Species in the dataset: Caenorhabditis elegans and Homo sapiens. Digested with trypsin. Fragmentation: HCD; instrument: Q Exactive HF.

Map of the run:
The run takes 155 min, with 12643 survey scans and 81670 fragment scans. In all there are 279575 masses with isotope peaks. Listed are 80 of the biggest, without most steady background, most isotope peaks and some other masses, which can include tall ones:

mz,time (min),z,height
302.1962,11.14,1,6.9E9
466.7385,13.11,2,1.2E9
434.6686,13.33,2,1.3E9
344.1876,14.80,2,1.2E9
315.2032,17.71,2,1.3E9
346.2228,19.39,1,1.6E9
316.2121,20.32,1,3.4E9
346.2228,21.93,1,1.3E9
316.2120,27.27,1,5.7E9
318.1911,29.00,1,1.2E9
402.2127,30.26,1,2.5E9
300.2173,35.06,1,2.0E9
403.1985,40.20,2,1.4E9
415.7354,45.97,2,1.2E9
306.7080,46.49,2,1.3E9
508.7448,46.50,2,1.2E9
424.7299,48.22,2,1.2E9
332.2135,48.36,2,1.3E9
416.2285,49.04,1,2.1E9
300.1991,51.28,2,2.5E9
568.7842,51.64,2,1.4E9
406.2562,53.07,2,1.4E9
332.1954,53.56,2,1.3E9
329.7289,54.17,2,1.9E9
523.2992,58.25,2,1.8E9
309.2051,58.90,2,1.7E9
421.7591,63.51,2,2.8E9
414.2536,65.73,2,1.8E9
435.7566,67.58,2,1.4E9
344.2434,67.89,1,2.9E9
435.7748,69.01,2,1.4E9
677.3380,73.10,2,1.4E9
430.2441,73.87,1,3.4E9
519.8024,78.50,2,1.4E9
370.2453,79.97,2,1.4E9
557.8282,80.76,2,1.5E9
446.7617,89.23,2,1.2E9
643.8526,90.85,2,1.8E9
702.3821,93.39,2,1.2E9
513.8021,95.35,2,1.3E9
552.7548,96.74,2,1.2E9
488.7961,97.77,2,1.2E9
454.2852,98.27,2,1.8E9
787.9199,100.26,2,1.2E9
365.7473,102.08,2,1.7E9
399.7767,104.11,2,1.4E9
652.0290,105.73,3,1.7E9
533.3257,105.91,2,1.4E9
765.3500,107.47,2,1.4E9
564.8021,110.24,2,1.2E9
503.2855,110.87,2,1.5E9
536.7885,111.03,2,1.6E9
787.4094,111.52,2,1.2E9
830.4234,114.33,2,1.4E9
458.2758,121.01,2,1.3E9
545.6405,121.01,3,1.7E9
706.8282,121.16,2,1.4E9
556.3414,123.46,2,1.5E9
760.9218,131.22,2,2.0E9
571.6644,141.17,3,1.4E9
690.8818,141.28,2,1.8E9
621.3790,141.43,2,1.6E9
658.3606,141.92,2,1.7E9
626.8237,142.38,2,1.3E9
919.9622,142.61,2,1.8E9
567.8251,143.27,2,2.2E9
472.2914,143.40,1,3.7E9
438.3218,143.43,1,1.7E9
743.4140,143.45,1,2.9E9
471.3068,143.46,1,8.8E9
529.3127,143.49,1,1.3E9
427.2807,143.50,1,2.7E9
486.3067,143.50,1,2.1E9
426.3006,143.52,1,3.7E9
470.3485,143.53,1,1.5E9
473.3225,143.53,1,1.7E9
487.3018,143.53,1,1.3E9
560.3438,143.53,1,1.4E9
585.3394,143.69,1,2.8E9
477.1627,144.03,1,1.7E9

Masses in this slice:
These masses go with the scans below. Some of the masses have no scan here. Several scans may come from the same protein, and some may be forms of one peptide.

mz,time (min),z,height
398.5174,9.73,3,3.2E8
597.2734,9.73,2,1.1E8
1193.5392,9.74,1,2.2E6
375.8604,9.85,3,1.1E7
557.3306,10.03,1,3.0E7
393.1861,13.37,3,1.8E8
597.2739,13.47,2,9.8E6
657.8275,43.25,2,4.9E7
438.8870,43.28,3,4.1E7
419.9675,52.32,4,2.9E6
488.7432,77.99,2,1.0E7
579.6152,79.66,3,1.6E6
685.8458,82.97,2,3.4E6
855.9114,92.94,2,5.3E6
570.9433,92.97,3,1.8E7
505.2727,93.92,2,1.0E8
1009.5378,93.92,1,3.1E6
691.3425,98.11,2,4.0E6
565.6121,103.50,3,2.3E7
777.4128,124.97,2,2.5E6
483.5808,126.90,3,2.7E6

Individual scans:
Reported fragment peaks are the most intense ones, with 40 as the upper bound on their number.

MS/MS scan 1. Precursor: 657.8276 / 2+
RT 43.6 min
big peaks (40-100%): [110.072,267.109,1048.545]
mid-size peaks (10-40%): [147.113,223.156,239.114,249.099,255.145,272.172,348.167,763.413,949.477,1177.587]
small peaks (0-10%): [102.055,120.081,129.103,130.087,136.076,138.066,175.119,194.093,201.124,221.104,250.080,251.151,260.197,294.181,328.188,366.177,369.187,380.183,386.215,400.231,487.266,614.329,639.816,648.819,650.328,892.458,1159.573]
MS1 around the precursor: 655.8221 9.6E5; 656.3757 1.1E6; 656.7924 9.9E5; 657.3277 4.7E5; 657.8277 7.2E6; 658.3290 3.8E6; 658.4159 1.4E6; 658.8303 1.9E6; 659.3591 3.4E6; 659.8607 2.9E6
Peaks accounted for:
- Imm-E, 102.055
- Imm-H, 110.072
- Imm-Y, 136.076
- y1, 175.119
- a2, 239.114
- b2-H2O, 249.099
- y2-NH3, 255.145
- b2, 267.109
- y2, 272.172
- b3-H2O, 348.167
- b3, 366.177
- y3-NH3, 369.187
- y3, 386.215
- y4, 487.266
- precursor-H2O^2, 648.819
- y5, 650.328
- y6, 763.413
- y7, 892.458
- y8, 949.477
- y9, 1048.545
- y10-H2O, 1159.573
- y10, 1177.587
Best candidate: HEVGELYTNPR, probability 0.99
Source protein: NADH dehydrogenase [ubiquinone] 1 alpha subcomplex subunit 10, mitochondrial (nuo-4, Q21233)

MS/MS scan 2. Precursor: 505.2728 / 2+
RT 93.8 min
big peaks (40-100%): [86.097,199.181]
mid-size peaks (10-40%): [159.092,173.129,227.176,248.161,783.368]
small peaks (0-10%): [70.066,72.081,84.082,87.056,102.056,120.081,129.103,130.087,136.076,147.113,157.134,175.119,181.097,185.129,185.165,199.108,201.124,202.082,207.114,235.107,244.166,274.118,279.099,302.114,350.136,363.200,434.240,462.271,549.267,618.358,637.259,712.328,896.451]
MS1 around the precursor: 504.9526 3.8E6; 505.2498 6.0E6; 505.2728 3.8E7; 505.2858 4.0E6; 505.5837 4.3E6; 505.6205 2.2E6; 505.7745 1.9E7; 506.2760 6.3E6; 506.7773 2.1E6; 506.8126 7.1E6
Peaks accounted for:
- Imm-K-NH3, 84.082
- Imm-L/I, 86.097
- y1-H2O, 129.103
- y1-NH3, 130.087
- Imm-Y, 136.076
- y1, 147.113
- internal LA-CO, 157.134
- Imm-W, 159.092
- internal LA, 185.129
- a2, 199.181
- internal AY-CO, 207.114
- b2, 227.176
- internal AY, 235.107
- y2, 248.161
- internal DW-CO, 274.118
- internal YD, 279.099
- internal DW, 302.114
- internal AYD, 350.136
- y3, 434.240
- y4, 549.267
- y5, 712.328
- y6, 783.368
- y7, 896.451
Best candidate: ILAYDWTK, probability 0.99
Source protein: NADH dehydrogenase [ubiquinone] 1 alpha subcomplex subunit 10, mitochondrial (nuo-4, Q21233)

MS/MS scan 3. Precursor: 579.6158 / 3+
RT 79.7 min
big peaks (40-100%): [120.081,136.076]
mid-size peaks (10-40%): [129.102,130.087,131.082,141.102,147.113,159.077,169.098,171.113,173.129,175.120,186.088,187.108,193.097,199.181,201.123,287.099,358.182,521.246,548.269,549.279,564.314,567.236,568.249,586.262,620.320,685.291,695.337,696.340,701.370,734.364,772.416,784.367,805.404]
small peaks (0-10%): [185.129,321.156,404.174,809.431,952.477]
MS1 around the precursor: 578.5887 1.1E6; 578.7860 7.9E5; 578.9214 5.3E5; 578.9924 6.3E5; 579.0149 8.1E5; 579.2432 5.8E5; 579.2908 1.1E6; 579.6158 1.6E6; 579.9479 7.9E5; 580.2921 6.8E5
Peaks accounted for:
- Imm-F, 120.081
- y1-H2O, 129.102
- y1-NH3, 130.087
- y1, 147.113
- a2, 171.113
- y4, 549.279
- y5, 620.320
- b6, 685.291
- y6, 734.364
- b7, 784.367
- y7, 805.404
- y8, 952.477
Best candidate: TPHSDFVFANAMRDK isolated at M+1, probability 0.99
Source protein: NADH dehydrogenase [ubiquinone] 1 alpha subcomplex subunit 10, mitochondrial (nuo-4, Q21233)

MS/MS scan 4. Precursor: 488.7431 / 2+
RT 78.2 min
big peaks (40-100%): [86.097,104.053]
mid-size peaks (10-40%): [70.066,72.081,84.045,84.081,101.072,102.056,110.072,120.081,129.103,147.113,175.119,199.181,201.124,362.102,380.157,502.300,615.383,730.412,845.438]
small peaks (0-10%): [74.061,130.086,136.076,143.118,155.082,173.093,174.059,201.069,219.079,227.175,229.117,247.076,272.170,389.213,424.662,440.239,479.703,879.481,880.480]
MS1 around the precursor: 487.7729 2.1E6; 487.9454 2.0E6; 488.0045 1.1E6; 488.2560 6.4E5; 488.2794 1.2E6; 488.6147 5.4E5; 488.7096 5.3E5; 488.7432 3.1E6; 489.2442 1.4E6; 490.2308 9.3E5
Peaks accounted for:
- Imm-V, 72.081
- Imm-L/I, 86.097
- Imm-M, 104.053
- y1, 175.119
- internal IL-CO, 199.181
- internal DI-CO, 201.124
- a2, 219.079
- internal IL, 227.175
- internal DI, 229.117
- b2, 247.076
- b3, 362.102
- y3, 389.213
- y4, 502.300
- y5, 615.383
- y6, 730.412
- y7, 845.438
Best candidate: MDDILVDR, probability 0.99
Source protein: NADH dehydrogenase [ubiquinone] 1 alpha subcomplex subunit 10, mitochondrial (nuo-4, Q21233)

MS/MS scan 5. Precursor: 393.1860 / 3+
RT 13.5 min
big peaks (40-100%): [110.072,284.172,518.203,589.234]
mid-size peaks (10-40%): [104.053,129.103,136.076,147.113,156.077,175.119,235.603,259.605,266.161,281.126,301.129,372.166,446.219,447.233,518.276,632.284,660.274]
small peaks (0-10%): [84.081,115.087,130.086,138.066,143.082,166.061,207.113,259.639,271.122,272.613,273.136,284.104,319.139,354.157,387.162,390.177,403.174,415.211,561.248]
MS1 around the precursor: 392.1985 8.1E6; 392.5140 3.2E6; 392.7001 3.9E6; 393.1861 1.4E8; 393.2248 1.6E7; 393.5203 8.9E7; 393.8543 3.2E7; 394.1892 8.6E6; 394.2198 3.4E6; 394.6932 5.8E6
Peaks accounted for:
- Imm-K-NH3, 84.081
- Imm-M, 104.053
- Imm-H, 110.072
- internal AA-CO, 115.087
- y1-H2O, 129.103
- y1-NH3, 130.086
- Imm-Y, 136.076
- internal AA, 143.082
- y1, 147.113
- b4^2, 259.605
- y4^2, 259.639
- y2-H2O, 266.161
- b2-NH3, 271.122
- internal YH-CO, 273.136
- y2, 284.172
- internal YH, 301.129
- internal AYH, 372.166
- internal RDD, 387.162
- b3, 403.174
- y3, 447.233
- b4, 518.203
- y4, 518.276
- a5, 561.248
- b5, 589.234
- a6, 632.284
- b6, 660.274
Best candidate: MRDDAAAYHK, probability 0.99
Source protein: Small ribosomal subunit protein eS6 (rps-6, Q9NEN6)

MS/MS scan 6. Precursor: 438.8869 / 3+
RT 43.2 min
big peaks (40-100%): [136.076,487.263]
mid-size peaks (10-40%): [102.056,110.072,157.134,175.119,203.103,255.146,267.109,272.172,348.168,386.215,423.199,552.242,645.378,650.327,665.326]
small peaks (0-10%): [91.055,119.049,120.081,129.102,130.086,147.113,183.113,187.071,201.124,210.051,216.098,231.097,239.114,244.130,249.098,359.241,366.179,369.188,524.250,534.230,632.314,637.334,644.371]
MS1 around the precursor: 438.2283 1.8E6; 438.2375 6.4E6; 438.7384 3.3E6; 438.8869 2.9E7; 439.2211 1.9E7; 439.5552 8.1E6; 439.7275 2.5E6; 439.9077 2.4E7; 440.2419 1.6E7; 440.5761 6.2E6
The same neutral mass as scan 1, at another charge and at about the same time. The peaks in common include that scan's b2, b3, y1, y2, y3, y4 and y5.
Peaks accounted for:
- Imm-E, 102.056
- Imm-H, 110.072
- Imm-Y, 136.076
- y1, 175.119
- internal GE, 187.071
- internal TN, 216.098
- a2, 239.114
- b2-H2O, 249.098
- y2-NH3, 255.146
- b2, 267.109
- y2, 272.172
- b3-H2O, 348.168
- b3, 366.179
- y3-NH3, 369.188
- y3, 386.215
- b4, 423.199
- y4, 487.263
- a5, 524.250
- b5-H2O, 534.230
- b5, 552.242
- y5-H2O, 632.314
- a6, 637.334
- y5, 650.327
- b6, 665.326
Best candidate: HEVGELYTNPR, probability 0.99
Source protein: NADH dehydrogenase [ubiquinone] 1 alpha subcomplex subunit 10, mitochondrial (nuo-4, Q21233)

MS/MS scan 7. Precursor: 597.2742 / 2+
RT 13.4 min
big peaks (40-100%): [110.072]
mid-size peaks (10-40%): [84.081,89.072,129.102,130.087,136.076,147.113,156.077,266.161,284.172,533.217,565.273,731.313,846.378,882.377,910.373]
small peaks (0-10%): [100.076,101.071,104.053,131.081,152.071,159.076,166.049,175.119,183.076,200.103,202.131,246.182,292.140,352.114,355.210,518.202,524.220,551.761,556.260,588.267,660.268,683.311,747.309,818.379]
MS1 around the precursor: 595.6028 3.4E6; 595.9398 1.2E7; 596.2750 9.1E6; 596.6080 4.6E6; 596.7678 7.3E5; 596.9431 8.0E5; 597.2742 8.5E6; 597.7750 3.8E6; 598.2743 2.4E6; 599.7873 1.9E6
Peaks accounted for: no assignments
Best candidate: no confident match

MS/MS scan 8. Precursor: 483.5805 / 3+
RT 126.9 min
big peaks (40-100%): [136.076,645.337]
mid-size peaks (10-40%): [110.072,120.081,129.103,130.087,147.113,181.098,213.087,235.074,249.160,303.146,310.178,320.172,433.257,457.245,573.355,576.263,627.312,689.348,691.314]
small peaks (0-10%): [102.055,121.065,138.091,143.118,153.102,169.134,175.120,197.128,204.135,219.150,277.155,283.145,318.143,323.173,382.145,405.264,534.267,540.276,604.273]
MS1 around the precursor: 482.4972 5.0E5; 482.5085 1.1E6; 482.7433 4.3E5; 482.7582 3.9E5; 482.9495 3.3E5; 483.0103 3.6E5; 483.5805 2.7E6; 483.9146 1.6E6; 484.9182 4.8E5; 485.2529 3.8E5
Peaks accounted for:
- Imm-F, 120.081
- y1-H2O, 129.103
- y1-NH3, 130.087
- Imm-Y, 136.076
- y1, 147.113
- internal PD, 213.087
- internal SM(ox), 235.074
- b2-NH3, 303.146
- y2, 310.178
- b2, 320.172
- b5^2, 323.173
- internal SM(ox)F, 382.145
- a3, 405.264
- b3, 433.257
- y3, 457.245
- y5-CH4SO, 627.312
- b5, 645.337
- y5, 691.314
Best candidate: YRLPDISM(ox)FYK, probability 0.99
Source protein: NADH dehydrogenase [ubiquinone] 1 alpha subcomplex subunit 10, mitochondrial (nuo-4, Q21233)

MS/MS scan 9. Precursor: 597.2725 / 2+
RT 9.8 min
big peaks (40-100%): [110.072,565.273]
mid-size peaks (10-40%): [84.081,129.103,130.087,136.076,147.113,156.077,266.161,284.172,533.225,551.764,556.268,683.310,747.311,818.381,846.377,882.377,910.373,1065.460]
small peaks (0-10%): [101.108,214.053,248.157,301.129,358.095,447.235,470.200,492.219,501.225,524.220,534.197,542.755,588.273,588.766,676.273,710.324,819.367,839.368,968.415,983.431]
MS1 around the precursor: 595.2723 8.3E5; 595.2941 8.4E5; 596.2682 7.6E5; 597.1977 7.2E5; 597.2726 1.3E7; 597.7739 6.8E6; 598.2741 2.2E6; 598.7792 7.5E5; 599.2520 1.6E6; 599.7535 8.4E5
Relative to scan 5, the neutral mass is about 15.99 Da heavier. Recurring here: scan 5's y1, y2 and y3. Shifted by that mass: that scan's b4 to 534.197, b6 to 676.273.
Peaks accounted for:
- Imm-K-NH3, 84.081
- Imm-K, 101.108
- Imm-H, 110.072
- y1-H2O, 129.103
- y1-NH3, 130.087
- Imm-Y, 136.076
- y1, 147.113
- y2-H2O, 266.161
- y2, 284.172
- internal YH, 301.129
- y3, 447.235
- b4-CH4SO, 470.200
- b9^2, 524.220
- b4, 534.197
- precursor-CH4SO^2, 565.273
- precursor-H2O^2, 588.273
- b6, 676.273
- b7-CH4SO, 683.310
- b7, 747.311
- b8-CH4SO, 846.377
- a8, 882.377
- b8, 910.373
- b9-CH4SO, 983.431
Best candidate: M(ox)RDDAAAYHK, probability 0.99
Source protein: Small ribosomal subunit protein eS6 (rps-6, Q9NEN6)

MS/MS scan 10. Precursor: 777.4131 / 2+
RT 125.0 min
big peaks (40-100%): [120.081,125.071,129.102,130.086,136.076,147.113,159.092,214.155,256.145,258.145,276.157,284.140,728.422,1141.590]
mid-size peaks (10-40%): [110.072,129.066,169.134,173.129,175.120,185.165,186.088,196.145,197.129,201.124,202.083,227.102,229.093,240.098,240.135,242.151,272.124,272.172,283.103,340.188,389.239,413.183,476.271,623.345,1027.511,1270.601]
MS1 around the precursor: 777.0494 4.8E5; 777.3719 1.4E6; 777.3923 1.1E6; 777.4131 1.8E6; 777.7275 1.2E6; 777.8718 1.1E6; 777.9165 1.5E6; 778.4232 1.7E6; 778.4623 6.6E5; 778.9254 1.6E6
Peaks accounted for:
- y1-H2O, 129.102
- y1-NH3, 130.086
- y1, 147.113
- b2, 186.088
- internal NGG, 229.093
- y2-H2O, 258.145
- y2, 276.157
- b4-NH3, 283.103
- internal LPE, 340.188
- y3, 389.239
- y6, 728.422
Best candidate: ANGGLGENLPELIEK, probability 0.90
Source protein: 39S ribosomal protein L1, mitochondrial (mrpl-1, Q7KPW7)

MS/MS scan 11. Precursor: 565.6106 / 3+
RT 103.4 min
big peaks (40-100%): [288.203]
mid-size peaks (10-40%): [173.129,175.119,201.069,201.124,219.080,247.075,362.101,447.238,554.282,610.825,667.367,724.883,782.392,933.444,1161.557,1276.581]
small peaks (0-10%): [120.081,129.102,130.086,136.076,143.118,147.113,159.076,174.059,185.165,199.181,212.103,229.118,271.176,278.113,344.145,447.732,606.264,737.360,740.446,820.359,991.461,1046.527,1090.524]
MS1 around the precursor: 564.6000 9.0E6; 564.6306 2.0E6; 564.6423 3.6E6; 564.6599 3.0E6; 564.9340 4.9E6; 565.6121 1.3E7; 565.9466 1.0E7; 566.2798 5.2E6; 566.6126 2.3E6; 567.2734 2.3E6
Relative to scan 4, this peptide measures about 718.34 Da heavier. The peaks in common include scan 4's b2, b3 and y1.
Peaks accounted for:
- Imm-Y, 136.076
- y1, 175.119
- internal DI-CO, 201.124
- a2, 219.080
- internal DI, 229.118
- b2, 247.075
- y2-NH3, 271.176
- y2, 288.203
- internal DDI, 344.145
- b3, 362.101
- y7^2, 447.238
- y9^2, 554.282
- y10^2, 610.825
- y11^2, 667.367
- y12^2, 724.883
- y6, 737.360
- y13^2, 782.392
- y8-NH3, 991.461
- y9-NH3, 1090.524
Best candidate: MDDILVDRYGNDLR, probability 0.99
Source protein: NADH dehydrogenase [ubiquinone] 1 alpha subcomplex subunit 10, mitochondrial (nuo-4, Q21233)

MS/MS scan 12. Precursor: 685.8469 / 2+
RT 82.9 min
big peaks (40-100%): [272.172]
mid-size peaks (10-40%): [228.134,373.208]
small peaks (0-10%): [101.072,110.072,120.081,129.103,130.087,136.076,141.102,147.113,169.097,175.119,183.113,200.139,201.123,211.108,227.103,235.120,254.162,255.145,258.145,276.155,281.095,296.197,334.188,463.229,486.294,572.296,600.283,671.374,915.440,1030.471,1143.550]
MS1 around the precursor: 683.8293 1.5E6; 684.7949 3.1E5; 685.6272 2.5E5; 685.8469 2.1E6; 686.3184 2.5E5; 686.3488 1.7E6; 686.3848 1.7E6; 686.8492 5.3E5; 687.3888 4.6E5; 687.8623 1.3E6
Peaks accounted for:
- y1-H2O, 129.103
- y1-NH3, 130.087
- y1, 147.113
- a2, 200.139
- b2-NH3, 211.108
- b2, 228.134
- y2-H2O, 258.145
- y2, 276.155
- y3, 373.208
- y4, 486.294
- y6, 671.374
- y8, 915.440
- y9, 1030.471
- y10, 1143.550
Best candidate: LNIDDEANLPEK, probability 0.99
Source protein: 39S ribosomal protein L1, mitochondrial (mrpl-1, Q7KPW7)

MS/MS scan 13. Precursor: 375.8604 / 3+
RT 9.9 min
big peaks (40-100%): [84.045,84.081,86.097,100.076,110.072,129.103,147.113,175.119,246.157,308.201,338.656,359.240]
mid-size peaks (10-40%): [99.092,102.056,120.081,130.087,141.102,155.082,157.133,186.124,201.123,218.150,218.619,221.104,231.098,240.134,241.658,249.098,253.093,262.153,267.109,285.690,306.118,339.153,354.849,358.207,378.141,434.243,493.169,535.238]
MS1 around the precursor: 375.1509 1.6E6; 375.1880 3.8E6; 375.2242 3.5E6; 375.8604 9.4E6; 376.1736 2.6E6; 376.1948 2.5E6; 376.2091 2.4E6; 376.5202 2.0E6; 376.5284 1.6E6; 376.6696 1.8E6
Peaks accounted for:
- Imm-E-H2O, 84.045
- Imm-L/I, 86.097
- a1, 102.056
- Imm-H, 110.072
- y1, 175.119
- a2, 231.098
- y2, 246.157
- y5^2, 308.201
- y3, 359.240
- b3-H2O, 378.141
- y7^2, 434.243
- b4-H2O, 493.169
Best candidate: EEHDAK(cam)IAR, probability 0.75
Source protein: Small ribosomal subunit protein eS6 (rps-6, Q9NEN6), if the peptide is right

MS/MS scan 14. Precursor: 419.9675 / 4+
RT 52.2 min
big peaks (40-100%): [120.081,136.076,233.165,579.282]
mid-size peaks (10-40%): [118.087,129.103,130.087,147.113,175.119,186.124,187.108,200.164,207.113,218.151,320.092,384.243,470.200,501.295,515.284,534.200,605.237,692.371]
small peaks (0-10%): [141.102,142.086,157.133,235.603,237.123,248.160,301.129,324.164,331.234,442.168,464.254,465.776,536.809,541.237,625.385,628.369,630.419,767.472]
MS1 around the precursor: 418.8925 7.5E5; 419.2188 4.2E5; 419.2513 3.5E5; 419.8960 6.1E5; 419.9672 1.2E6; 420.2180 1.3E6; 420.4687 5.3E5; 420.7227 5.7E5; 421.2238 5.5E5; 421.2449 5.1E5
Compared with scan 9, this peptide measures about 483.31 Da heavier. Recurring here: that scan's b4 and y1. Shifted by that mass: scan 9's y2 to 767.472 (y6 here).
Peaks accounted for:
- y1-H2O, 129.103
- y1-NH3, 130.087
- Imm-Y, 136.076
- y1, 147.113
- y2, 218.151
- y3, 331.234
- y6^2, 384.243
- y7^2, 465.776
- b4-CH4SO, 470.200
- y8^2, 501.295
- b4, 534.200
- y9^2, 536.809
- b5-CH4SO, 541.237
- b5, 605.237
- y5, 630.419
- y6, 767.472
Best candidate: M(ox)RDDAAAYHK(cm)LLAK, probability 0.75
Source protein: Small ribosomal subunit protein eS6 (rps-6, Q9NEN6), if the peptide is right

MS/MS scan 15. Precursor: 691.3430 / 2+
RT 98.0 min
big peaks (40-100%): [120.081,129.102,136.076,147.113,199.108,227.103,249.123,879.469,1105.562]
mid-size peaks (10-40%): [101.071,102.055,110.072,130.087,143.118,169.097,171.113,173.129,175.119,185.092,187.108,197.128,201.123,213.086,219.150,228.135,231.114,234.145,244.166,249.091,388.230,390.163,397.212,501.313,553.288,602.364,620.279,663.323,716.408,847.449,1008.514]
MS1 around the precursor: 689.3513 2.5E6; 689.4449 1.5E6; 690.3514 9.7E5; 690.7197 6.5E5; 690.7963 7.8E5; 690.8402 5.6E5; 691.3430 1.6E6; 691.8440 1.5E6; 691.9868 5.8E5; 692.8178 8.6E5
Peaks accounted for:
- a1, 102.055
- Imm-F, 120.081
- Imm-Y, 136.076
- y1, 175.119
- internal PE-CO, 199.108
- internal PE, 227.103
- internal IN, 228.135
- a2, 249.123
- y3, 388.230
- y4, 501.313
- y9^2, 553.288
- y5, 602.364
- y6, 716.408
- y7, 879.469
- y8, 1008.514
- y9, 1105.562
Best candidate: EFPEYNTINVR, probability 0.99
Source protein: Small ribosomal subunit protein uS10 domain-containing protein (mrpl-48, O44159)

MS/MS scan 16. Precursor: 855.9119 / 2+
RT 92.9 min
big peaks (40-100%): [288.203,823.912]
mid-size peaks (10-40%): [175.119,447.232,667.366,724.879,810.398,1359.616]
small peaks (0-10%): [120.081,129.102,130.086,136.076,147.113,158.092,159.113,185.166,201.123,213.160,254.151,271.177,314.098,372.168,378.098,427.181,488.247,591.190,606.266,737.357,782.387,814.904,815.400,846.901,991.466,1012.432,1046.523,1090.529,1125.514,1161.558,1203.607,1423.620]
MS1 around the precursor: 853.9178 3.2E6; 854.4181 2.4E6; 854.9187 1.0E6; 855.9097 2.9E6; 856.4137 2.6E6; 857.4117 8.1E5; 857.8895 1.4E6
Relative to scan 11, the neutral mass is about 16.00 Da heavier. Recurring here: that scan's y1, y2, y6, y7^2, y11^2, y12^2 and y13^2. Shifted by that mass: that scan's b3 to 378.098.
Peaks accounted for:
- Imm-Y, 136.076
- y1-NH3, 158.092
- y1, 175.119
- internal LV-CO, 185.166
- internal LV, 213.160
- y2-NH3, 271.177
- y2, 288.203
- b3-CH4SO, 314.098
- b3, 378.098
- b4-CH4SO, 427.181
- y7^2, 447.232
- y11^2, 667.366
- y12^2, 724.879
- y6, 737.357
- y13^2, 782.387
- precursor-CH4SO^2, 823.912
- precursor-H2O^2, 846.901
- y8-NH3, 991.466
- y9-NH3, 1090.529
- y10-NH3, 1203.607
- b12-CH4SO, 1359.616
- b12, 1423.620
Best candidate: M(ox)DDILVDRYGNDLR, probability 0.99
Source protein: NADH dehydrogenase [ubiquinone] 1 alpha subcomplex subunit 10, mitochondrial (nuo-4, Q21233)

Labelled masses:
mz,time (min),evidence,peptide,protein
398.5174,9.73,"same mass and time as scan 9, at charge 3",M(ox)RDDAAAYHK,rps-6
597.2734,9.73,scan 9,M(ox)RDDAAAYHK,rps-6
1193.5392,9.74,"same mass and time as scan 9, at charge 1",M(ox)RDDAAAYHK,rps-6
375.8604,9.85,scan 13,EEHDAK(cam)IAR (uncertain),"rps-6, if the peptide is right"
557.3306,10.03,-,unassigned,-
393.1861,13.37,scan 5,MRDDAAAYHK,rps-6
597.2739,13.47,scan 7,unassigned,-
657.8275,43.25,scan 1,HEVGELYTNPR,nuo-4
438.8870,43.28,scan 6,HEVGELYTNPR,nuo-4
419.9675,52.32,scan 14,M(ox)RDDAAAYHK(cm)LLAK (uncertain),"rps-6, if the peptide is right"
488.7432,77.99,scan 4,MDDILVDR,nuo-4
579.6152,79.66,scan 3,TPHSDFVFANAMRDK isolated at M+1,nuo-4
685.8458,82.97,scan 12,LNIDDEANLPEK,mrpl-1
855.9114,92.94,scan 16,M(ox)DDILVDRYGNDLR,nuo-4
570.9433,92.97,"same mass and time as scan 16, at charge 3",M(ox)DDILVDRYGNDLR,nuo-4
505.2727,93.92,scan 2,ILAYDWTK,nuo-4
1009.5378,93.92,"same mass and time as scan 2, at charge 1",ILAYDWTK,nuo-4
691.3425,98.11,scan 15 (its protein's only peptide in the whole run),EFPEYNTINVR,mrpl-48 (rests on one peptide)
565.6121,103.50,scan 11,MDDILVDRYGNDLR,nuo-4
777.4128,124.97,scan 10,ANGGLGENLPELIEK,mrpl-1
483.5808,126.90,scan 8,YRLPDISM(ox)FYK,nuo-4

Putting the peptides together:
- Scans 1, 2, 3, 4, 6, 8, 11 and 16: 6 peptides of NADH dehydrogenase [ubiquinone] 1 alpha subcomplex subunit 10, mitochondrial (nuo-4, Q21233). These scans cover residues 106-119, 129-139, 180-194, 274-281 and 344-354 of its 436 residues.
- Scans 10 and 12: 2 peptides of 39S ribosomal protein L1, mitochondrial (mrpl-1, Q7KPW7). These scans cover residues 85-96 and 243-257 of its 377 residues.